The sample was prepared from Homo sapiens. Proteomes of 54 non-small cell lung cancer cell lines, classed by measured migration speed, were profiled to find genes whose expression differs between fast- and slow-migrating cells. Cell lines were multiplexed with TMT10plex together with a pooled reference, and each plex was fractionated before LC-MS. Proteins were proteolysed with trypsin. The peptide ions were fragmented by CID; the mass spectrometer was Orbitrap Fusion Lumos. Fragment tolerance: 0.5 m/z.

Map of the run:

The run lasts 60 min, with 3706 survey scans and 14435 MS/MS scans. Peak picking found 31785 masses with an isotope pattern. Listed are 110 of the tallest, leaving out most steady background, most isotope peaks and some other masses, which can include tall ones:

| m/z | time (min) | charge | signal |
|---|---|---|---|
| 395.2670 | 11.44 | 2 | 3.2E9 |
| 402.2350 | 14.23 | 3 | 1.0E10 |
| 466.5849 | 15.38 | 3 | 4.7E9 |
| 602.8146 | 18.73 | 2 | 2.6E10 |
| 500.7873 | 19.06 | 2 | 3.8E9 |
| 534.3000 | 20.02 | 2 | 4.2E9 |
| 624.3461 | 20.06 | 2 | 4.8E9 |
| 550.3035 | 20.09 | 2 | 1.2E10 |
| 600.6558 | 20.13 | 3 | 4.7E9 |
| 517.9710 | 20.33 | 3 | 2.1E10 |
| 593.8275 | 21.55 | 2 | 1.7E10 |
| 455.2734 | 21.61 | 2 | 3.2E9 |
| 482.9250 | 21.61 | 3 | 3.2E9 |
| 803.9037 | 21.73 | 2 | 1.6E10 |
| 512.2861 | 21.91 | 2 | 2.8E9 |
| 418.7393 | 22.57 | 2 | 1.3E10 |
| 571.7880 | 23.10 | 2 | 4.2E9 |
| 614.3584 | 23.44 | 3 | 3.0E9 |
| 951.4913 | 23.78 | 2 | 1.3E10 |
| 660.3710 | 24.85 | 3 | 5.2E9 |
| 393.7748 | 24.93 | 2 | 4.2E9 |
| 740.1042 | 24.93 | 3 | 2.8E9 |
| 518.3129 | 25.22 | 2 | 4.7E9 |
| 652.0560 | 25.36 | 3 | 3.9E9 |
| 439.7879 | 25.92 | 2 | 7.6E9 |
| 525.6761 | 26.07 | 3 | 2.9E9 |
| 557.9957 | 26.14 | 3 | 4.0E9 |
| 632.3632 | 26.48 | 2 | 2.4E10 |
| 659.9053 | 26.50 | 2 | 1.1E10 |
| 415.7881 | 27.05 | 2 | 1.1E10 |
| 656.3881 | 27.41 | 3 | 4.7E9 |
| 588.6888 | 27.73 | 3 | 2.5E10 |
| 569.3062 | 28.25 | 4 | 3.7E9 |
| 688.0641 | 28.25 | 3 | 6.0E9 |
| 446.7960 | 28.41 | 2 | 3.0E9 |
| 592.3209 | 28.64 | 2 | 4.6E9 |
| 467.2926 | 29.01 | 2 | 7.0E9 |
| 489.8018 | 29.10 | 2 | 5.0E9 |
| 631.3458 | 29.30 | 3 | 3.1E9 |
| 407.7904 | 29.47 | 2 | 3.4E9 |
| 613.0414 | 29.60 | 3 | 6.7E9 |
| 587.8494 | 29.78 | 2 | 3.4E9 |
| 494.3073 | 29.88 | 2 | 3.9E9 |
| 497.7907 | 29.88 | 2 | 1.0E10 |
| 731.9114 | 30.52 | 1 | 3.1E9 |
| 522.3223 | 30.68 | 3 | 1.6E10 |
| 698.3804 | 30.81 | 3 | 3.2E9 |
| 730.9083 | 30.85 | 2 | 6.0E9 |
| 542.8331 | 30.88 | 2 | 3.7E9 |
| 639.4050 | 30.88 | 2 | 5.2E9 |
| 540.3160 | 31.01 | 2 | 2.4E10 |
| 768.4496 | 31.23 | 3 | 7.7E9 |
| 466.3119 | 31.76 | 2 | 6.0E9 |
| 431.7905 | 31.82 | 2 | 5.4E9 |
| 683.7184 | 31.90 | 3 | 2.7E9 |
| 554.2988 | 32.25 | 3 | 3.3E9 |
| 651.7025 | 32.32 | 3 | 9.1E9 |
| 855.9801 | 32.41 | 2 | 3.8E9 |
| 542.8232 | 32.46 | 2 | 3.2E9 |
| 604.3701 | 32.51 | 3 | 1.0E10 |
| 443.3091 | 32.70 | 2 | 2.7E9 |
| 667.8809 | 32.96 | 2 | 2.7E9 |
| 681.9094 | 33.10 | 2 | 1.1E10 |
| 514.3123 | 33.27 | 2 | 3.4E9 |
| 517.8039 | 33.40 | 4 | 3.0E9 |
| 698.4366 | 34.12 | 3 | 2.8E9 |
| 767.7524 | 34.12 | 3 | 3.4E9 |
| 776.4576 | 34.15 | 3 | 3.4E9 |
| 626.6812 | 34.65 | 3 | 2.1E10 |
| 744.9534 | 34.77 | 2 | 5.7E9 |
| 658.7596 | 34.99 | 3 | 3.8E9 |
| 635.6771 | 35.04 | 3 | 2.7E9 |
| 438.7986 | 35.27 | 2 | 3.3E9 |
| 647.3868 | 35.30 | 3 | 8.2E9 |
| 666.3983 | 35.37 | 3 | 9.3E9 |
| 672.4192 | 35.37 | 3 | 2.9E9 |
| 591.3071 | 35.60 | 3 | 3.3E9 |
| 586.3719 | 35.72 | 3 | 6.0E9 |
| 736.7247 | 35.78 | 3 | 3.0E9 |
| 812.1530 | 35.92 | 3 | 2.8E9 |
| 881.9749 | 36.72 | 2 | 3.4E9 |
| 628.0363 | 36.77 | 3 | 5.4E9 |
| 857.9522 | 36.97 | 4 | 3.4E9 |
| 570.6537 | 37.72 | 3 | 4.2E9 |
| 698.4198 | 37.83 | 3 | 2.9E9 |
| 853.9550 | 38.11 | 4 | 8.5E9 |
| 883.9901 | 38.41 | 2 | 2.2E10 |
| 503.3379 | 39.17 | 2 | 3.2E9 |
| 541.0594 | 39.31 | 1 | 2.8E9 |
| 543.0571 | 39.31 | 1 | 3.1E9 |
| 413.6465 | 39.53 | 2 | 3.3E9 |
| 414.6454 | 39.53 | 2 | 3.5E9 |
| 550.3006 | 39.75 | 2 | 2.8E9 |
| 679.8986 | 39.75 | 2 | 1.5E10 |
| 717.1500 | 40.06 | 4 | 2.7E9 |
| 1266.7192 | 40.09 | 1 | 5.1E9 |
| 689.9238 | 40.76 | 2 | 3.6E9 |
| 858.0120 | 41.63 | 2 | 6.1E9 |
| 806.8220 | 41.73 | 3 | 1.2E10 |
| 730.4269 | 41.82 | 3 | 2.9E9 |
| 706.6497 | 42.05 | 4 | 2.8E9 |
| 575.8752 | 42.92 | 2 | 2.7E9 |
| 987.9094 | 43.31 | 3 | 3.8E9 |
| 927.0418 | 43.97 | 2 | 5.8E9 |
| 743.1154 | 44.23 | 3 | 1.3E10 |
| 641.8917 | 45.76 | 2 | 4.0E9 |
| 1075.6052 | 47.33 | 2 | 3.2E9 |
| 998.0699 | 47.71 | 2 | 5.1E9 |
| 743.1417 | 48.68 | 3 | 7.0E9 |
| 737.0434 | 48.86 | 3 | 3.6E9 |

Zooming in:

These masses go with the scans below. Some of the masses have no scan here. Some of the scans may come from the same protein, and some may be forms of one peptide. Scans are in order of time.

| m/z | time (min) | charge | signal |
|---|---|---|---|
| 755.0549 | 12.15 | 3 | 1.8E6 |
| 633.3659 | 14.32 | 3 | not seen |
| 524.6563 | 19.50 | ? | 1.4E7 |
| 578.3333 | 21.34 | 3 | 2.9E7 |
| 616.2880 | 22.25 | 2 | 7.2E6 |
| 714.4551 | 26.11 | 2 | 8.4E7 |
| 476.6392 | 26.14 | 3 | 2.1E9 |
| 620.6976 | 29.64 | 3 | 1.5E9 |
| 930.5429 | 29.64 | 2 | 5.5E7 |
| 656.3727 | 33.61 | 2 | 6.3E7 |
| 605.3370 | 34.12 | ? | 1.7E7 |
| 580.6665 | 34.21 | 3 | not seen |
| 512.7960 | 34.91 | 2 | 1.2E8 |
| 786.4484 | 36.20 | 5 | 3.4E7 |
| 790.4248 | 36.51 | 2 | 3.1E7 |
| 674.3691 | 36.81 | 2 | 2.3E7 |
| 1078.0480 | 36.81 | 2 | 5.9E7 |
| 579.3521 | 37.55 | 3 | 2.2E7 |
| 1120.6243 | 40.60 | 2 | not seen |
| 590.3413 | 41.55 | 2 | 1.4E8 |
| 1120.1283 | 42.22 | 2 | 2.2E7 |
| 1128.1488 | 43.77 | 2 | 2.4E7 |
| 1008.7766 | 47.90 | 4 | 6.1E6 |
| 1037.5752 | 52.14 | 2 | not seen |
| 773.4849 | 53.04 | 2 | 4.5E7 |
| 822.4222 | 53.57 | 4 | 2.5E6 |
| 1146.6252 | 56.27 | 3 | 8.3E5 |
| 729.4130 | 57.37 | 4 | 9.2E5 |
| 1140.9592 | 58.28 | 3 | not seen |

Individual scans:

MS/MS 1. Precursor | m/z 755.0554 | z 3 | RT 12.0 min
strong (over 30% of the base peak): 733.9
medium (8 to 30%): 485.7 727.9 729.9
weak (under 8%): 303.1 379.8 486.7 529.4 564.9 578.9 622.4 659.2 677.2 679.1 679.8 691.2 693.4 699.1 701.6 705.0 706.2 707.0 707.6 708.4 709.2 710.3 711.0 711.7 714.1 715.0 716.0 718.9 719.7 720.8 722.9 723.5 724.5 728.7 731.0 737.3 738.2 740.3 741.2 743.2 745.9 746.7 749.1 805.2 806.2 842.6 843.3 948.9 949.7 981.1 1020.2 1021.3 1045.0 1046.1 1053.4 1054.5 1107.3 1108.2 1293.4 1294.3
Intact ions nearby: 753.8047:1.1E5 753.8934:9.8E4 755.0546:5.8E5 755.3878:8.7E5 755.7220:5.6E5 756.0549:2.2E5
Candidates, best first:
1. (+229.16)-K(+229.16)GNPDSVSNTPEM(+15.99)EQR (99%)
Peak identities:
| m/z | ion |
|---|---|
| 303.1 | y2 |
| 379.8 | b3^2 |
| 485.7 | b5^2 |
| 529.4 | b6^2 |
| 622.4 | b8^2 |
| 729.9 | b10^2 |
| 740.3 | b3-H2O |
| 749.1 | precursor-H2O^3 |
| 805.2 | y6 |
| 806.2 | y6 13C |
| 981.1 | b14^2 |
| 1107.3 | y9 |
| 1108.2 | y9 13C |
| 1293.4 | y11 |
| 1294.3 | y11 13C |

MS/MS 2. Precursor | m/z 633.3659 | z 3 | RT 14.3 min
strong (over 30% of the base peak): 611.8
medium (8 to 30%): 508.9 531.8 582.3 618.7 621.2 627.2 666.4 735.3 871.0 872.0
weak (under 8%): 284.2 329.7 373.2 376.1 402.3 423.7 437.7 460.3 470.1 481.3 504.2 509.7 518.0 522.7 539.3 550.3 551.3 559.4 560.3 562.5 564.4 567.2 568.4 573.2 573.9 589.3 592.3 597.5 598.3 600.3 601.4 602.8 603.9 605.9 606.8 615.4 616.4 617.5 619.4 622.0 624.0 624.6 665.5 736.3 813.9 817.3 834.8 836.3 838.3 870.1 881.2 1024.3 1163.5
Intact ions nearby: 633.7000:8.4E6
Candidates, best first:
1. (+229.16)-K(+229.16)ASESTTPAPPTPR (99%)
Peak identities:
| m/z | ion |
|---|---|
| 284.2 | y5^2 |
| 373.2 | y3 |
| 481.3 | b5^2 |
| 531.8 | b6^2 |
| 559.4 | a1 |
| 567.2 | y5 |
| 582.3 | b7^2 |
| 611.8 | y12-H2O^2 |
| 621.2 | y12^2 or y6-NH3 |
| 666.4 | b9^2 |
| 735.3 | y7 |
| 736.3 | y7 13C |
| 1163.5 | b7 |

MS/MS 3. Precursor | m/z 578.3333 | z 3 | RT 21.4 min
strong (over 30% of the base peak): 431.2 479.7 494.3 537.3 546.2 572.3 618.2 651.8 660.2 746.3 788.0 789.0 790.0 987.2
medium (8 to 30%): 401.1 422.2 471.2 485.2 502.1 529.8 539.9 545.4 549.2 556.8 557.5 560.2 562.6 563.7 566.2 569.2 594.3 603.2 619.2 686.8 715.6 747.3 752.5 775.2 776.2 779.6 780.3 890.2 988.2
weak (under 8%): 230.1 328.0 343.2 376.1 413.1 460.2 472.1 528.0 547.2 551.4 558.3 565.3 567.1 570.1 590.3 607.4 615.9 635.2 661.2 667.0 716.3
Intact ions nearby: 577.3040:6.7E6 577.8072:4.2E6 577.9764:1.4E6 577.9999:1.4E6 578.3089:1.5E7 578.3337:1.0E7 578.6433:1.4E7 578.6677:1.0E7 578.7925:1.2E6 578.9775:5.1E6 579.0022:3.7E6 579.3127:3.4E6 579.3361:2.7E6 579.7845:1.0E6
Candidates, best first:
1. (+229.16)-MVQLK(+229.16)EDQQR (99%)
Peak identities:
| m/z | ion |
|---|---|
| 431.2 | y3 |
| 460.2 | b2 |
| 529.8 | b5^2 |
| 546.2 | y4 |
| 547.2 | y4 13C |
| 560.2 | a3 |
| 572.3 | precursor-H2O^3 |
| 594.3 | b6^2 |
| 651.8 | b7^2 |
| 686.8 | y9^2 |

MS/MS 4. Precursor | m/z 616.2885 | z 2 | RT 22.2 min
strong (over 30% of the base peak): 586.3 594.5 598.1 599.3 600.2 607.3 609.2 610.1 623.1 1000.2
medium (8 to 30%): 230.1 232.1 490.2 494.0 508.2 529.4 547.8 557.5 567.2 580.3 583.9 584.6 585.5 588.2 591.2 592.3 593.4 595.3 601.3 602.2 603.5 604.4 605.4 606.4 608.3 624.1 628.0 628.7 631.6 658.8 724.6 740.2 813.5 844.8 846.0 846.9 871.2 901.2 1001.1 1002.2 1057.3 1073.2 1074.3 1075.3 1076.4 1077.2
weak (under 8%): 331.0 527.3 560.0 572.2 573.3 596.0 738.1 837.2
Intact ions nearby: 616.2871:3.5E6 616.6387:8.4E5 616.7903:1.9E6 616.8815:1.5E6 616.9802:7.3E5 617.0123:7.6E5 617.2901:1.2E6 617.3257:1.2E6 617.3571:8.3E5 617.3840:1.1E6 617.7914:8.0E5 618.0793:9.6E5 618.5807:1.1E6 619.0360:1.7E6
Candidates, best first:
1. (+229.16)-TYDMMEGR (99%)
Peak identities:
| m/z | ion |
|---|---|
| 232.1 | y2 |
| 331.0 | b1 |
| 494.0 | b2 |
| 591.2 | b3-H2O |
| 607.3 | precursor-H2O^2 |
| 609.2 | b3 |
| 610.1 | b3 13C |
| 623.1 | y5 |
| 624.1 | y5 13C |
| 738.1 | y6 |
| 740.2 | b4 |
| 871.2 | b5 |
| 901.2 | y7 |
| 1000.2 | b6 |
| 1001.1 | b6 13C |
| 1057.3 | b7 |

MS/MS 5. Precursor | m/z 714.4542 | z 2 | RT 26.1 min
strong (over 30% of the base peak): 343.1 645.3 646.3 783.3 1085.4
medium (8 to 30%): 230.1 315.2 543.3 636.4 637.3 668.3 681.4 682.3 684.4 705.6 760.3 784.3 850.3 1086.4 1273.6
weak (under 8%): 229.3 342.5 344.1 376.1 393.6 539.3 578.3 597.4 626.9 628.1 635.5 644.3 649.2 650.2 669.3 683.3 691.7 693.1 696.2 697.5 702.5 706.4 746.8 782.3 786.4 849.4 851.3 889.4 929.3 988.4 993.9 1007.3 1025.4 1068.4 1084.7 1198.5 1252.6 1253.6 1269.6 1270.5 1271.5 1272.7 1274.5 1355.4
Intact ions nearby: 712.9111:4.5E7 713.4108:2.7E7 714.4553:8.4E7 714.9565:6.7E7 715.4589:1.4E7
Candidates, best first:
1. (+229.16)-LPVEDK(+229.16)IR (99%)
Peak identities:
| m/z | ion |
|---|---|
| 315.2 | a1 |
| 343.1 | b1 |
| 539.3 | b3 |
| 543.3 | y7^2 |
| 645.3 | y3 |
| 668.3 | b4 |
| 669.3 | b4 13C |
| 705.6 | precursor-H2O^2 |
| 760.3 | y4 |
| 783.3 | b5 |
| 784.3 | b5 13C |
| 889.4 | y5 |
| 988.4 | y6 |
| 1085.4 | y7 |
| 1086.4 | y7 13C |
| 1253.6 | b7 |

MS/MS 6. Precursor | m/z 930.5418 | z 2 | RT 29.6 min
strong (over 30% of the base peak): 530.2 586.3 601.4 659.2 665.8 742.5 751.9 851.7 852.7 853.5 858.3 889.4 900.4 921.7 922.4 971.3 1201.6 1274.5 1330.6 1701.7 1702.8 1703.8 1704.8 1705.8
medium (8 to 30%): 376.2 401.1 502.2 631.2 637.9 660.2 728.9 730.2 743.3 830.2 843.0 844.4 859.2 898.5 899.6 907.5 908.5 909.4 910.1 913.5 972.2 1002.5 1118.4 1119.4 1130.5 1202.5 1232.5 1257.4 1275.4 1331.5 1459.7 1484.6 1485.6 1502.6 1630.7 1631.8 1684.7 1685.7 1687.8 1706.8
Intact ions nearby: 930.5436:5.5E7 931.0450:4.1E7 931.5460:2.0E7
Candidates, best first:
1. (+229.16)-GNEEAQIFRPLK(+229.16) (99%)
Peak identities:
| m/z | ion |
|---|---|
| 376.2 | y1 |
| 401.1 | b2 |
| 502.2 | a3 |
| 530.2 | b3 |
| 586.3 | y3 |
| 601.4 | y8^2 |
| 631.2 | a4 |
| 637.9 | b9^2 |
| 659.2 | b4 |
| 660.2 | b4 13C |
| 665.8 | y9^2 |
| 730.2 | b5 |
| 858.3 | b6 |
| 859.2 | b6 13C |
| 889.4 | y5 |
| 921.7 | precursor-H2O^2 |
| 922.4 | precursor-NH3^2 |
| 971.3 | b7 |
| 972.2 | b7 13C |
| 1002.5 | y6 |
| 1118.4 | b8 |
| 1119.4 | b8 13C |
| 1130.5 | y7 |
| 1201.6 | y8 |
| 1202.5 | y8 13C |
| 1257.4 | b9-NH3 |
| 1274.5 | b9 |
| 1275.4 | b9 13C |
| 1330.6 | y9 |
| 1331.5 | y9 13C |
| 1459.7 | y10 |
| 1484.6 | b11 |
| 1485.6 | b11 13C |

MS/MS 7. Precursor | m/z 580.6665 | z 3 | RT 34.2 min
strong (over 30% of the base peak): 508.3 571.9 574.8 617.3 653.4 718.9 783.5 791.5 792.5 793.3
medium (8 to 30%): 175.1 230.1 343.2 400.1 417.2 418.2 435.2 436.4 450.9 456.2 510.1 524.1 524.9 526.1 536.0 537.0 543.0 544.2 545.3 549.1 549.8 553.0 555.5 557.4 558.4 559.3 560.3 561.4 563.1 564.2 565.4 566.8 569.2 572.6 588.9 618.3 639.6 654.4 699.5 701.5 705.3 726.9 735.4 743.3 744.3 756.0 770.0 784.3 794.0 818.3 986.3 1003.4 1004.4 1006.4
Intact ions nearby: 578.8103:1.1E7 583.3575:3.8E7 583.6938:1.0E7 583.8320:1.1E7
Candidates, best first:
1. (+229.16)-LK(+229.16)LSFEEMER (98%)
Peak identities:
| m/z | ion |
|---|---|
| 175.1 | y1 |
| 343.2 | b1 |
| 417.2 | y3-H2O |
| 435.2 | y3 |
| 450.9 | b4^2 |
| 574.8 | precursor-H2O^3 |
| 588.9 | b6^2 |
| 653.4 | b7^2 |
| 699.5 | y9^2 |
| 718.9 | b8^2 |
| 783.5 | b9^2 |

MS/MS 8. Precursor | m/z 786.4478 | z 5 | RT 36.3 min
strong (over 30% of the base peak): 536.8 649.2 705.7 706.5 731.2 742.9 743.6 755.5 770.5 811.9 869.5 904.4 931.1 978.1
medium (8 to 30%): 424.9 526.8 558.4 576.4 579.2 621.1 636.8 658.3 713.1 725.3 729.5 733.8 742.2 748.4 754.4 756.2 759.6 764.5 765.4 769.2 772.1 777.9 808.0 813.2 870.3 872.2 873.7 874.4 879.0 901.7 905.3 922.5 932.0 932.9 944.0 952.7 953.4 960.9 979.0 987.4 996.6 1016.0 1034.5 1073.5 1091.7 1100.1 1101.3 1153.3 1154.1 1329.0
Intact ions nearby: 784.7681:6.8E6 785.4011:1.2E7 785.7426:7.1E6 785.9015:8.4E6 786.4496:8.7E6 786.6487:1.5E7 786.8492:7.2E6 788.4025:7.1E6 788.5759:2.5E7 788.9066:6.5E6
Candidates, best first:
1. (+229.16)-GEWIK(+229.16)PGAIVIDC(+57.02)GINYVPDDK(+229.16)K(+229.16)PNGR (99%)
Peak identities:
| m/z | ion |
|---|---|
| 536.8 | b5^2 |
| 649.2 | b8^2 |
| 731.2 | y15^3 |
| 742.9 | y9^2 |
| 755.5 | b10^2 |
| 811.9 | b11^2 |
| 869.5 | b12^2 |
| 901.7 | y20^3 |
| 931.1 | y12^2 |
| 978.1 | b14^2 |
| 987.4 | y13^2 |
| 1016.0 | y14^2 |
| 1034.5 | b15^2 |
| 1091.7 | b16^2 |
| 1329.0 | b20^2 |

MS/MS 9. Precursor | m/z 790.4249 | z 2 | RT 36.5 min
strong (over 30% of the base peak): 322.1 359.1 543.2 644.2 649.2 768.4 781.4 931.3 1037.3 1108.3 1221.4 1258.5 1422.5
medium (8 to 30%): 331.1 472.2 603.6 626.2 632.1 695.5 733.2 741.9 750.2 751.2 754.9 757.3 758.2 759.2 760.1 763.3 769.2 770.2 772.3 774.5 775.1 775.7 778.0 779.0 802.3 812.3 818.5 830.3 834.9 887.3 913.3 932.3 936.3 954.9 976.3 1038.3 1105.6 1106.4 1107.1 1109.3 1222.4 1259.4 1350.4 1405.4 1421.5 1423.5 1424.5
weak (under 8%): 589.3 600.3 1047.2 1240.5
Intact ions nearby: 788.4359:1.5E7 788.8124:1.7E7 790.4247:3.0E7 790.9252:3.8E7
Candidates, best first:
1. (+229.16)-ELATWTPTEFR (99%)
Peak identities:
| m/z | ion |
|---|---|
| 322.1 | y2 |
| 331.1 | a1 |
| 359.1 | b1 |
| 472.2 | b2 |
| 543.2 | b3 |
| 626.2 | b4-H2O |
| 632.1 | y5-NH3 |
| 644.2 | b4 |
| 649.2 | y5 |
| 733.2 | y6-NH3 |
| 750.2 | y6 |
| 751.2 | y6 13C |
| 781.4 | precursor-H2O^2 |
| 802.3 | a5 |
| 812.3 | b5-H2O |
| 830.3 | b5 |
| 913.3 | b6-H2O |
| 931.3 | b6 |
| 932.3 | b6 13C |
| 936.3 | y7 |
| 1037.3 | y8 |
| 1038.3 | y8 13C |
| 1108.3 | y9 |
| 1109.3 | y9 13C |
| 1221.4 | y10 |
| 1222.4 | y10 13C |
| 1240.5 | b9-H2O |
| 1258.5 | b9 |
| 1259.4 | b9 13C |
| 1405.4 | b10 |

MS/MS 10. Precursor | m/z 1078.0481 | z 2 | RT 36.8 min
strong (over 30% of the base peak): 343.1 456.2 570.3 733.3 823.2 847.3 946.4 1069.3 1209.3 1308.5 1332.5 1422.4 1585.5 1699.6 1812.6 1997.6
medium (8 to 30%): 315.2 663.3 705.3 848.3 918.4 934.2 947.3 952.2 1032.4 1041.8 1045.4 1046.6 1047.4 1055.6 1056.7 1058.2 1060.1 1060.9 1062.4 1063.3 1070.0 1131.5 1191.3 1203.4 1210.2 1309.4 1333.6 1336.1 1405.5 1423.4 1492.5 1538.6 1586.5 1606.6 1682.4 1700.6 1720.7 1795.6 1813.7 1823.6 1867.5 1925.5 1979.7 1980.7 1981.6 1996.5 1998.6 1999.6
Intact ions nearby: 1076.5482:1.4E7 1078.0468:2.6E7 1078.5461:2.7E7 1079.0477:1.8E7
Candidates, best first:
1. (+229.16)-IINYNVEQEC(+57.02)NNFLR (99%)
Peak identities:
| m/z | ion |
|---|---|
| 315.2 | a1 |
| 343.1 | b1 |
| 456.2 | b2 |
| 570.3 | b3 |
| 663.3 | y5 |
| 705.3 | a4 |
| 733.3 | b4 |
| 823.2 | y6 |
| 847.3 | b5 |
| 848.3 | b5 13C |
| 918.4 | a6 |
| 946.4 | b6 |
| 947.3 | b6 13C |
| 952.2 | y7 |
| 1047.4 | a7 |
| 1062.4 | y8-H2O |
| 1191.3 | y9-H2O |
| 1203.4 | b8 |
| 1209.3 | y9 |
| 1210.2 | y9 13C |
| 1308.5 | y10 |
| 1309.4 | y10 13C |
| 1332.5 | b9 |
| 1333.6 | b9 13C |
| 1405.5 | y11-NH3 |
| 1422.4 | y11 |
| 1423.4 | y11 13C |
| 1492.5 | b10 |
| 1585.5 | y12 |
| 1586.5 | y12 13C |
| 1606.6 | b11 |
| 1699.6 | y13 |
| 1700.6 | y13 13C |
| 1720.7 | b12 |
| 1795.6 | y14-NH3 |
| 1812.6 | y14 |
| 1813.7 | y14 13C |
| 1980.7 | b14 |
| 1981.6 | b14 13C |

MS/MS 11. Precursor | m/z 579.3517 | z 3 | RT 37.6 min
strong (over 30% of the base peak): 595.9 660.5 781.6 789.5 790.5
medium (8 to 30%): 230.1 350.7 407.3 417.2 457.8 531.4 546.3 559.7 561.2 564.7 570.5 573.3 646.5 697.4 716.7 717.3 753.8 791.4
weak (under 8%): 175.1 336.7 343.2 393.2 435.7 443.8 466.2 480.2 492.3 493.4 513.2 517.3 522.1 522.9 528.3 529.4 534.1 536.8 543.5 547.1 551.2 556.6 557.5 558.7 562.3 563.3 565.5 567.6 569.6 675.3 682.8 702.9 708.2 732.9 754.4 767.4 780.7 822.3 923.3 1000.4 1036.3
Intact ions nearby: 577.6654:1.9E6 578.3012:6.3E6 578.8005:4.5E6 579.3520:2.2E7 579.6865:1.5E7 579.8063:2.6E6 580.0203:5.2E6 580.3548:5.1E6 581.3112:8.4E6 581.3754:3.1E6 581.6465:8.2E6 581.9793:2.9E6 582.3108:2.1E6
Candidates, best first:
1. (+229.16)-LK(+229.16)LTFEELER (99%)
Peak identities:
| m/z | ion |
|---|---|
| 175.1 | y1 |
| 343.2 | b1 |
| 350.7 | b2^2 |
| 407.3 | b3^2 |
| 417.2 | y3 |
| 457.8 | b4^2 |
| 528.3 | y4-H2O |
| 531.4 | b5^2 |
| 546.3 | y4 |
| 547.1 | y4 13C |
| 573.3 | precursor-H2O^3 |
| 595.9 | b6^2 |
| 660.5 | b7^2 |
| 675.3 | y5 |
| 697.4 | y9^2 |
| 716.7 | b8^2 |
| 781.6 | b9^2 |
| 822.3 | y6 |
| 923.3 | y7 |

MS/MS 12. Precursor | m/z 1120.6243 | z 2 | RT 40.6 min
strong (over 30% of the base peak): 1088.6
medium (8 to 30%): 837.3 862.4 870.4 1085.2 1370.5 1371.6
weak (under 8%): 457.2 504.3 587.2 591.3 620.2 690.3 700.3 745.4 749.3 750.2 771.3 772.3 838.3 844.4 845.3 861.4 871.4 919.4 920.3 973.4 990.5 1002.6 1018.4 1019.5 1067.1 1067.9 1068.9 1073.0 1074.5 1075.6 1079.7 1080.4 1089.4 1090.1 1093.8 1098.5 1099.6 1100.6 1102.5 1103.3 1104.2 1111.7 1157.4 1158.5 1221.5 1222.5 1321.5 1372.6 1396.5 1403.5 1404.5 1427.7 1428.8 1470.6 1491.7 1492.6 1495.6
Candidates, best first: no confident match

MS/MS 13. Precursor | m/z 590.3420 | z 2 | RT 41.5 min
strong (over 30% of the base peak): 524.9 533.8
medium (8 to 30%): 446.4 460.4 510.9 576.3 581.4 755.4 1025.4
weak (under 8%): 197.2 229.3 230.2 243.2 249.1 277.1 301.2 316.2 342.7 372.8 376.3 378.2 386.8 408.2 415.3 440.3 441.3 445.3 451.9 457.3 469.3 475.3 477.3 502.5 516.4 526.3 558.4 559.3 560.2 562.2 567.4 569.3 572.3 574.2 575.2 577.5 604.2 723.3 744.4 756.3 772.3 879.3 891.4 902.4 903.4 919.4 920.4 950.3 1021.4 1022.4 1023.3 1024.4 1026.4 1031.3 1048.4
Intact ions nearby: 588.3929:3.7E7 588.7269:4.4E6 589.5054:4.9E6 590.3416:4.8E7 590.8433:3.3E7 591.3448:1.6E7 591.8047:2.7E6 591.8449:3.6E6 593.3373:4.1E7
Candidates, best first:
1. (+229.16)-ARFPAFEL (98%)
Peak identities:
| m/z | ion |
|---|---|
| 243.2 | y2-H2O |
| 457.3 | b2 |
| 460.4 | b6^2 |
| 524.9 | b7^2 |
| 576.3 | y5 or a3 |
| 581.4 | precursor-H2O^2 |
| 604.2 | b3 |
| 723.3 | y6 |
| 755.4 | b5-NH3 |
| 756.3 | b5-NH3 13C |
| 772.3 | b5 |
| 902.4 | b6-NH3 |
| 903.4 | b6-NH3 13C |
| 919.4 | b6 |
| 920.4 | b6 13C |
| 1048.4 | b7 |

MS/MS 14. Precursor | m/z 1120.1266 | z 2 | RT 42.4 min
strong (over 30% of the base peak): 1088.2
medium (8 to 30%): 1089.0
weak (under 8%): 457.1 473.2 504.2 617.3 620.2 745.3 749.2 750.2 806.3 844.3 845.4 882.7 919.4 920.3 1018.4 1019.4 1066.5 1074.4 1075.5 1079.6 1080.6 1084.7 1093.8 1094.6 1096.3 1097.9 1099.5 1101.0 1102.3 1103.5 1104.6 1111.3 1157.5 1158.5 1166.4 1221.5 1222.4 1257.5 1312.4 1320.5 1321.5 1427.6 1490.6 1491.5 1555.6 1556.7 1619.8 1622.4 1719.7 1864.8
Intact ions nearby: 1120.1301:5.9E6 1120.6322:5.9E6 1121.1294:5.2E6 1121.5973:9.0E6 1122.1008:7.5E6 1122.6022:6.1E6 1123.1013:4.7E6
Candidates, best first:
1. (+229.16)-NLYEGLVM(+15.99)TEVQIQK(+229.16) (90%)
Peak identities:
| m/z | ion |
|---|---|
| 617.3 | y3 |
| 620.2 | b3 |
| 745.3 | y4 |
| 749.2 | b4 |
| 750.2 | b4 13C |
| 919.4 | b6 |
| 920.3 | b6 13C |
| 1018.4 | b7 |
| 1019.4 | b7 13C |
| 1074.4 | y7 |
| 1075.5 | y7 13C |
| 1221.5 | y8 |
| 1222.4 | y8 13C |

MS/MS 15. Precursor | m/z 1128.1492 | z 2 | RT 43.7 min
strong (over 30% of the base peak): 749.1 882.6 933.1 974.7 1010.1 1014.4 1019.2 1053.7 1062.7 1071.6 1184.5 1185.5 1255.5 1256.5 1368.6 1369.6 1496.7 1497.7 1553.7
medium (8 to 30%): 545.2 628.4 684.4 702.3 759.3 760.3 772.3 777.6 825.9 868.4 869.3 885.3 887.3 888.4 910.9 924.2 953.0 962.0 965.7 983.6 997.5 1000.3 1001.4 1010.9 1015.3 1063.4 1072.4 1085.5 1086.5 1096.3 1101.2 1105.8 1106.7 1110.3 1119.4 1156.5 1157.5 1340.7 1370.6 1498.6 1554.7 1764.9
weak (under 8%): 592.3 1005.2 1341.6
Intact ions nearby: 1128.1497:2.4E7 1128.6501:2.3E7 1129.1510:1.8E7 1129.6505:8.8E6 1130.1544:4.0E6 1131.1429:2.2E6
Candidates, best first:
1. (+229.16)-GSRIEIEAVAIQGPLTTASL (99%)
Peak identities:
| m/z | ion |
|---|---|
| 628.4 | b10^2 |
| 702.3 | y7 |
| 759.3 | y8 |
| 760.3 | y8 13C |
| 772.3 | b5 |
| 825.9 | b14^2 |
| 868.4 | b6-NH3 |
| 869.3 | y9-H2O |
| 882.6 | b15^2 |
| 885.3 | b6 |
| 887.3 | y9 |
| 888.4 | y9 13C |
| 933.1 | b16^2 |
| 983.6 | b17^2 |
| 997.5 | b7-NH3 |
| 1000.3 | y10 |
| 1014.4 | b7 |
| 1015.3 | b7 13C |
| 1019.2 | b18^2 |
| 1062.7 | b19^2 |
| 1071.6 | y11 |
| 1072.4 | y11 13C |
| 1085.5 | b8 |
| 1086.5 | b8 13C |
| 1156.5 | a9 |
| 1184.5 | b9 |
| 1185.5 | b9 13C |
| 1255.5 | b10 |
| 1256.5 | b10 13C |
| 1340.7 | a11 |
| 1368.6 | b11 |
| 1369.6 | b11 13C |
| 1370.6 | y14 |
| 1496.7 | b12 |
| 1497.7 | b12 13C |
| 1553.7 | b13 |
| 1554.7 | b13 13C |

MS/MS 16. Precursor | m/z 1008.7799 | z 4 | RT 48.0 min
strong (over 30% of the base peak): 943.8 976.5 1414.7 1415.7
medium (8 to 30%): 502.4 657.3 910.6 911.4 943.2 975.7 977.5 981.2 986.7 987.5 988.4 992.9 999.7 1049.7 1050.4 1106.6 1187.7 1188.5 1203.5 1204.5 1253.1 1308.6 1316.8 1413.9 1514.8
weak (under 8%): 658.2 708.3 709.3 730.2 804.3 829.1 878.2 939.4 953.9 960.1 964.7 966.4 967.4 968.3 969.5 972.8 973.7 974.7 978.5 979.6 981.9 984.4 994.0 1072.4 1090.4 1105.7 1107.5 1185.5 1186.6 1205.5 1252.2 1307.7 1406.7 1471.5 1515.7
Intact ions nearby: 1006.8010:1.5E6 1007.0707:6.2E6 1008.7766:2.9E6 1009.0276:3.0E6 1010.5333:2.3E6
Candidates, best first:
1. (+229.16)-LNSIM(+15.99)QASLPVQ(+0.98)EYLFMPFDQAHK(+229.16)QYETAR picked at isotope +1 (45%)
2. (+229.16)-LNSIM(+15.99)QASLPVQEYLFMPFDQAHK(+229.16)QYETAR picked at isotope +2 (20%)
3. (+229.16)-LNSIM(+15.99)QASLPVQEYLFMPFDQ(+0.98)AHK(+229.16)QYETAR picked at isotope +1 (10%)
4. (+229.16)-LNSIM(+15.99)QASLPVQEYLFMPFDQAHK(+229.16)Q(+0.98)YETAR picked at isotope +1 (10%)
Either deamidation, or the instrument picked a heavier isotope.
Peak identities for the first candidate:
| m/z | ion |
|---|---|
| 502.4 | b7^2 |
| 657.3 | b4 |
| 658.2 | b4 13C |
| 804.3 | b5 |
| 910.6 | y13^2 |
| 943.8 | y21^3 |
| 981.2 | y22^3 |
| 1049.7 | y15^2 |
| 1090.4 | b8 |
| 1187.7 | y17^2 |
| 1203.5 | b9 |
| 1204.5 | b9 13C |
| 1252.2 | y18^2 |
| 1316.8 | y19^2 |
| 1414.7 | y21^2 |
| 1471.5 | y22^2 |
| 1514.8 | y23^2 |

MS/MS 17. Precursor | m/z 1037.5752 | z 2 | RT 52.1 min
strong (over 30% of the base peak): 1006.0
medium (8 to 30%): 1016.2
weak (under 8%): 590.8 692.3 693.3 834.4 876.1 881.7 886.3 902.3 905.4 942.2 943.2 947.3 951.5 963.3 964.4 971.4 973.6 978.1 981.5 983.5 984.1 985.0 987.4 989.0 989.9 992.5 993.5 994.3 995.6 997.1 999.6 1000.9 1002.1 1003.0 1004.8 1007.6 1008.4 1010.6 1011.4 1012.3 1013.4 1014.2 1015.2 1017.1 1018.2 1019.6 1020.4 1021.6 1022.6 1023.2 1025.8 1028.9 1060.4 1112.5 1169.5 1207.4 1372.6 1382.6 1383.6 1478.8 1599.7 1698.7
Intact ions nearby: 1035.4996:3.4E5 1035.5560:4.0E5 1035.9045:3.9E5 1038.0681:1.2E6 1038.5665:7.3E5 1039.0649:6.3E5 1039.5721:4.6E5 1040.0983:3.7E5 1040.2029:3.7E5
Candidates, best first:
1. (+229.16)-FSLDAAAGMLYLESK(+229.16) (90%)
Peak identities:
| m/z | ion |
|---|---|
| 692.3 | b4 |
| 1382.6 | y11 |
| 1383.6 | y11 13C |

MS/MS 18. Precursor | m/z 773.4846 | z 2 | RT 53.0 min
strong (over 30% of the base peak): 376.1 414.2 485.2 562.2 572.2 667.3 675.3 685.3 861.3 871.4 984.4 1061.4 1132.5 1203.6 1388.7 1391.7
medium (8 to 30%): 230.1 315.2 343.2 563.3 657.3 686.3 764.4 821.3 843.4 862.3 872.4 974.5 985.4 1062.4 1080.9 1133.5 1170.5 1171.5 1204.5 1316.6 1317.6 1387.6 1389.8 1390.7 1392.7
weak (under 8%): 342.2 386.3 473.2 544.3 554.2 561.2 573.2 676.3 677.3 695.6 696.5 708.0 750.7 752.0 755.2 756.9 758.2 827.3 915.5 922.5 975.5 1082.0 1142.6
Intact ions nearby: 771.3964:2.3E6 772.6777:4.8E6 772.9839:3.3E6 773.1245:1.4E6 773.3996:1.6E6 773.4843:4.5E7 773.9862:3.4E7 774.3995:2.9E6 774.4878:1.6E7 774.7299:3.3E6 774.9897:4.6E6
Candidates, best first:
1. (+229.16)-LAASLWLWK(+229.16) (99%)
Peak identities:
| m/z | ion |
|---|---|
| 315.2 | a1 |
| 343.2 | b1 |
| 376.1 | y1 |
| 386.3 | a2 |
| 414.2 | b2 |
| 485.2 | b3 |
| 554.2 | b4-H2O |
| 562.2 | y2 |
| 563.3 | y2 13C |
| 572.2 | b4 |
| 573.2 | b4 13C |
| 657.3 | y3-H2O or a5 |
| 667.3 | b5-H2O |
| 675.3 | y3 |
| 676.3 | y3 13C |
| 685.3 | b5 |
| 686.3 | b5 13C |
| 764.4 | precursor-H2O^2 |
| 843.4 | a6 or y4-H2O |
| 861.3 | y4 |
| 862.3 | y4 13C |
| 871.4 | b6 |
| 872.4 | b6 13C |
| 974.5 | y5 |
| 975.5 | y5 13C |
| 984.4 | b7 |
| 985.4 | b7 13C |
| 1061.4 | y6 |
| 1062.4 | y6 13C |
| 1132.5 | y7 |
| 1133.5 | y7 13C |
| 1142.6 | a8 |
| 1170.5 | b8 |
| 1171.5 | b8 13C |
| 1203.6 | y8 |
| 1204.5 | y8 13C |

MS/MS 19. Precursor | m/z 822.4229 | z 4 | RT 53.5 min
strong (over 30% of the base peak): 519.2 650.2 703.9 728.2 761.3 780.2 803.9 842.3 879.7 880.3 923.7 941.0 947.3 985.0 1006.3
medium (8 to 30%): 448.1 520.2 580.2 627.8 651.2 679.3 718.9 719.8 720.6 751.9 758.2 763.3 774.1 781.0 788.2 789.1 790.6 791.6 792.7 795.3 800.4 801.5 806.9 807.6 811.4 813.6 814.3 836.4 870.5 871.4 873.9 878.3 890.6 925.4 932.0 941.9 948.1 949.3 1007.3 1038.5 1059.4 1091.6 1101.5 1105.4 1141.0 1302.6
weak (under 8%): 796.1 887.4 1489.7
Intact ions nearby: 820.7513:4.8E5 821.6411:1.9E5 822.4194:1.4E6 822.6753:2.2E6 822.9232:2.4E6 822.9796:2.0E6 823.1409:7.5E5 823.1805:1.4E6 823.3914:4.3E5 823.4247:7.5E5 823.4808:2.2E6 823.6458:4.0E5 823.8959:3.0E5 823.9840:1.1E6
Candidates, best first:
1. (+229.16)-LPQAFDFC(+57.02)HLAHLTPGFVGADLMALC(+57.02)R (99%)
Peak identities:
| m/z | ion |
|---|---|
| 448.1 | y3 |
| 519.2 | y4 |
| 520.2 | y4 13C |
| 627.8 | b14^3 |
| 650.2 | y5 |
| 651.2 | y5 13C |
| 703.9 | y13^2 |
| 728.2 | b17^3 |
| 761.3 | b18^3 |
| 763.3 | y6 |
| 780.2 | b19^3 |
| 803.9 | b20^3 |
| 842.3 | b21^3 |
| 878.3 | y7 |
| 879.7 | y16^2 or b22^3 |
| 890.6 | b13^2 |
| 923.7 | b23^3 |
| 932.0 | b14-H2O^2 |
| 941.0 | b14^2 |
| 947.3 | b24^3 |
| 949.3 | y8 |
| 985.0 | b25^3 |
| 1006.3 | y9 |
| 1007.3 | y9 13C |
| 1091.6 | b17^2 |
| 1105.4 | y10 |
| 1141.0 | b18^2 |
| 1489.7 | y14-H2O |

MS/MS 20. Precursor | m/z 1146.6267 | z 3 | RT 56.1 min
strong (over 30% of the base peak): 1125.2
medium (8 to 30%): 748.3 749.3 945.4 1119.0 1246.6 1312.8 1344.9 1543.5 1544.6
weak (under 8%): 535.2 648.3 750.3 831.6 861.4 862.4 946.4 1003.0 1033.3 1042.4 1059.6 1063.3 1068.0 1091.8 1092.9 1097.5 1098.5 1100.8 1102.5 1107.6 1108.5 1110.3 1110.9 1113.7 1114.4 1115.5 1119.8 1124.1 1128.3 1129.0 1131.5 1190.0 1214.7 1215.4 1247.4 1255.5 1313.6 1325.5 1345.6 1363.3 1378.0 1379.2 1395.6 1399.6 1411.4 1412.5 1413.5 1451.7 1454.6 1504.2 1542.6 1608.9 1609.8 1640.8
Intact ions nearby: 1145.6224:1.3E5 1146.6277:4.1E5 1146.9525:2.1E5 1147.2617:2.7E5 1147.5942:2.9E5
Candidates, best first:
1. (+229.16)-ASFITPVPGGVGPM(+15.99)TVAMLMQSTVESAK(+229.16)R picked at isotope +1 (45%)
2. (+229.16)-ASFITPVPGGVGPMTVAMLM(+15.99)QSTVESAK(+229.16)R picked at isotope +1 (25%)
3. (+229.16)-ASFITPVPGGVGPMTVAM(+15.99)LMQSTVESAK(+229.16)R picked at isotope +1 (15%)
4. something else (15%)
Positional isomers that this scan does not fully resolve.
Peak identities for the first candidate:
| m/z | ion |
|---|---|
| 535.2 | b3 |
| 648.3 | b4 |
| 749.3 | b5 |
| 750.3 | b5 13C |
| 945.4 | b7 |
| 946.4 | b7 13C |
| 1042.4 | b8 |
| 1246.6 | y22^2 |
| 1255.5 | b11 |
| 1312.8 | b12 |
| 1313.6 | b12 13C |
| 1344.9 | y24^2 |
| 1451.7 | y26^2 |

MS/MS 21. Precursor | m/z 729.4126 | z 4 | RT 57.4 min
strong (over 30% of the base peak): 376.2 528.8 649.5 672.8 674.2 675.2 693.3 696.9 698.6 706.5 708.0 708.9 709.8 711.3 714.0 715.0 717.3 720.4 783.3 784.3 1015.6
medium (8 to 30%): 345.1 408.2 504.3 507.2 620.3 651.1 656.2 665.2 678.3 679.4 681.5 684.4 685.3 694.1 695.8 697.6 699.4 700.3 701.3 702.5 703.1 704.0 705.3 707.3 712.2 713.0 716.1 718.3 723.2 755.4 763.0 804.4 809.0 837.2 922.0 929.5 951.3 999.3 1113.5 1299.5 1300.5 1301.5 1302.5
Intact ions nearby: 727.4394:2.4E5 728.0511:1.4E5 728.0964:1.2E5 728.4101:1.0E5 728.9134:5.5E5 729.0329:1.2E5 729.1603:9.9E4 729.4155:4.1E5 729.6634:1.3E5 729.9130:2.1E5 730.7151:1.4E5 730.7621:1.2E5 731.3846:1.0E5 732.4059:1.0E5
Candidates, best first:
1. (+229.16)-VDAYHLQLQNLLYEVMHLQK(+229.16) picked at isotope +1 (55%)
2. something else (45%)
Peak identities:
| m/z | ion |
|---|---|
| 376.2 | y1 |
| 408.2 | b5^2 |
| 504.3 | y2 |
| 528.8 | b7^2 |
| 620.3 | y13^3 |
| 649.5 | b9^2 |
| 678.3 | b4 |
| 697.6 | b10-H2O^2 |
| 706.5 | b10^2 |
| 763.0 | b11^2 |
| 804.4 | b18^3 |
| 809.0 | y11^2 |
| 929.5 | y13^2 |
| 1113.5 | y7 |

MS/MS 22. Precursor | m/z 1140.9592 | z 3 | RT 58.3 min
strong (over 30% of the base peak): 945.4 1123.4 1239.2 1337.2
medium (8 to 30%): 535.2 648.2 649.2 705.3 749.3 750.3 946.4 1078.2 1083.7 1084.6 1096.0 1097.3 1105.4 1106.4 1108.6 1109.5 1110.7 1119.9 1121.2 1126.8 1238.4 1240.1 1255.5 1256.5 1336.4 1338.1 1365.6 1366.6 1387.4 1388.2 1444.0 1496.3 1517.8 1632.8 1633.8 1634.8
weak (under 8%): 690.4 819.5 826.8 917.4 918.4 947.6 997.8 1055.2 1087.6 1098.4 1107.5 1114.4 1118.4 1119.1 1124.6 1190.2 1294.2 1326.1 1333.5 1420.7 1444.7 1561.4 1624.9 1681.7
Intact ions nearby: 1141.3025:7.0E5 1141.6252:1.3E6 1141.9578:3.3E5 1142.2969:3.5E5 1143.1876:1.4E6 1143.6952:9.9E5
Candidates, best first:
1. (+229.16)-ASFITPVPGGVGPMTVAMLMQSTVESAK(+229.16)R (90%)
Peak identities:
| m/z | ion |
|---|---|
| 535.2 | b3 |
| 648.2 | b4 |
| 649.2 | b4 13C |
| 690.4 | y4 |
| 705.3 | b13^2 |
| 749.3 | b5 |
| 750.3 | b5 13C |
| 819.5 | y5 |
| 917.4 | a7 |
| 918.4 | y6 |
| 945.4 | b7 |
| 946.4 | b7 13C |
| 1055.2 | y17^2 |
| 1083.7 | y18^2 |
| 1106.4 | y8 |
| 1107.5 | y8 13C |
| 1190.2 | y21^2 |
| 1238.4 | y22^2 |
| 1255.5 | b11 |
| 1256.5 | b11 13C |
| 1365.6 | y10 |
| 1366.6 | y10 13C |
| 1387.4 | y25^2 |
| 1444.0 | y26^2 |

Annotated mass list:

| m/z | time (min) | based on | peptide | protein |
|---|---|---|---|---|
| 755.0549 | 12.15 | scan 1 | (+229.16)-K(+229.16)GNPDSVSNTPEM(+15.99)EQR | NVL |
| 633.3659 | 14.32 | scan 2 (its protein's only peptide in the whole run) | (+229.16)-K(+229.16)ASESTTPAPPTPR | MICALL1 (rests on one peptide) |
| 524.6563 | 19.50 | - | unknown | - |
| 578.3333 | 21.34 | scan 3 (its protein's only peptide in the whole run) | (+229.16)-MVQLK(+229.16)EDQQR | MTCL2 (rests on one peptide) |
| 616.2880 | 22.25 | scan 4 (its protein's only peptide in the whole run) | (+229.16)-TYDMMEGR | NCOR2 (rests on one peptide) |
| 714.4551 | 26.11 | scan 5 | (+229.16)-LPVEDK(+229.16)IR | MTHFD1 |
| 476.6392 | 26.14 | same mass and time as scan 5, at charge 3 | (+229.16)-LPVEDK(+229.16)IR | MTHFD1 |
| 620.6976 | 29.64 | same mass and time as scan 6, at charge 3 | (+229.16)-GNEEAQIFRPLK(+229.16) | EFTUD2 |
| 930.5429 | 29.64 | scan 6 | (+229.16)-GNEEAQIFRPLK(+229.16) | EFTUD2 |
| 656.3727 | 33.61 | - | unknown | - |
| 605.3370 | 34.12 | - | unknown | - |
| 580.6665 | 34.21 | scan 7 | (+229.16)-LK(+229.16)LSFEEMER | NEXN |
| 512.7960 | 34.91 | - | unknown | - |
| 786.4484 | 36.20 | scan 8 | (+229.16)-GEWIK(+229.16)PGAIVIDC(+57.02)GINYVPDDK(+229.16)K(+229.16)PNGR | MTHFD1 |
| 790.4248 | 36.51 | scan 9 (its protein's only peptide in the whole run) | (+229.16)-ELATWTPTEFR | S100A3 (rests on one peptide) |
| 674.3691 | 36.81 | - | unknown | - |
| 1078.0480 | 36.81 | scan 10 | (+229.16)-IINYNVEQEC(+57.02)NNFLR | WASHC5 |
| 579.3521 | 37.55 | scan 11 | (+229.16)-LK(+229.16)LTFEELER | NEXN |
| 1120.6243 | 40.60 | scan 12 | unknown | - |
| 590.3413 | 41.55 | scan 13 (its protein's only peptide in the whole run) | (+229.16)-ARFPAFEL | LANCL1 (rests on one peptide) |
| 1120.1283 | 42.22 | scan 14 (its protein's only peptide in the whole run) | (+229.16)-NLYEGLVM(+15.99)TEVQIQK(+229.16) | GRPEL1 (rests on one peptide) |
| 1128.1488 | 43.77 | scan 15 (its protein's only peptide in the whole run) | (+229.16)-GSRIEIEAVAIQGPLTTASL | RIDA (rests on one peptide) |
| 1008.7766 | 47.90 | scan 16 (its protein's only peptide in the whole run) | (+229.16)-LNSIM(+15.99)QASLPVQ(+0.98)EYLFMPFDQAHK(+229.16)QYETAR picked at isotope +1 (uncertain) | THOC5 (rests on one peptide) |
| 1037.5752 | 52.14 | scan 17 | (+229.16)-FSLDAAAGMLYLESK(+229.16) | FER |
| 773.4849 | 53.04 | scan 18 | (+229.16)-LAASLWLWK(+229.16) | ADNP |
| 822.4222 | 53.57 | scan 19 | (+229.16)-LPQAFDFC(+57.02)HLAHLTPGFVGADLMALC(+57.02)R | NVL |
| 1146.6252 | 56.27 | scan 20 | (+229.16)-ASFITPVPGGVGPM(+15.99)TVAMLMQSTVESAK(+229.16)R picked at isotope +1 (site uncertain) | MTHFD1 |
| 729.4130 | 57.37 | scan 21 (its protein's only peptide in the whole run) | (+229.16)-VDAYHLQLQNLLYEVMHLQK(+229.16) picked at isotope +1 (uncertain) | THOC5, if the peptide is right (rests on one peptide) |
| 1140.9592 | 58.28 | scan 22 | (+229.16)-ASFITPVPGGVGPMTVAMLMQSTVESAK(+229.16)R | MTHFD1 |

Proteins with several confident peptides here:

- Scans 1 and 19: 2 peptides of Nuclear valosin-containing protein-like (NVL, O15381). These scans cover residues 129-144 and 453-479 of its 856 residues.
- Scans 5, 8, 20 and 22: 3 peptides of C-1-tetrahydrofolate synthase, cytoplasmic (MTHFD1, P11586). These scans cover residues 224-250, 265-293 and 820-827 of its 935 residues.
- Scans 7 and 11: 2 peptides of Nexilin (NEXN, Q0ZGT2). These scans cover residues 247-256 and 310-319 of its 675 residues.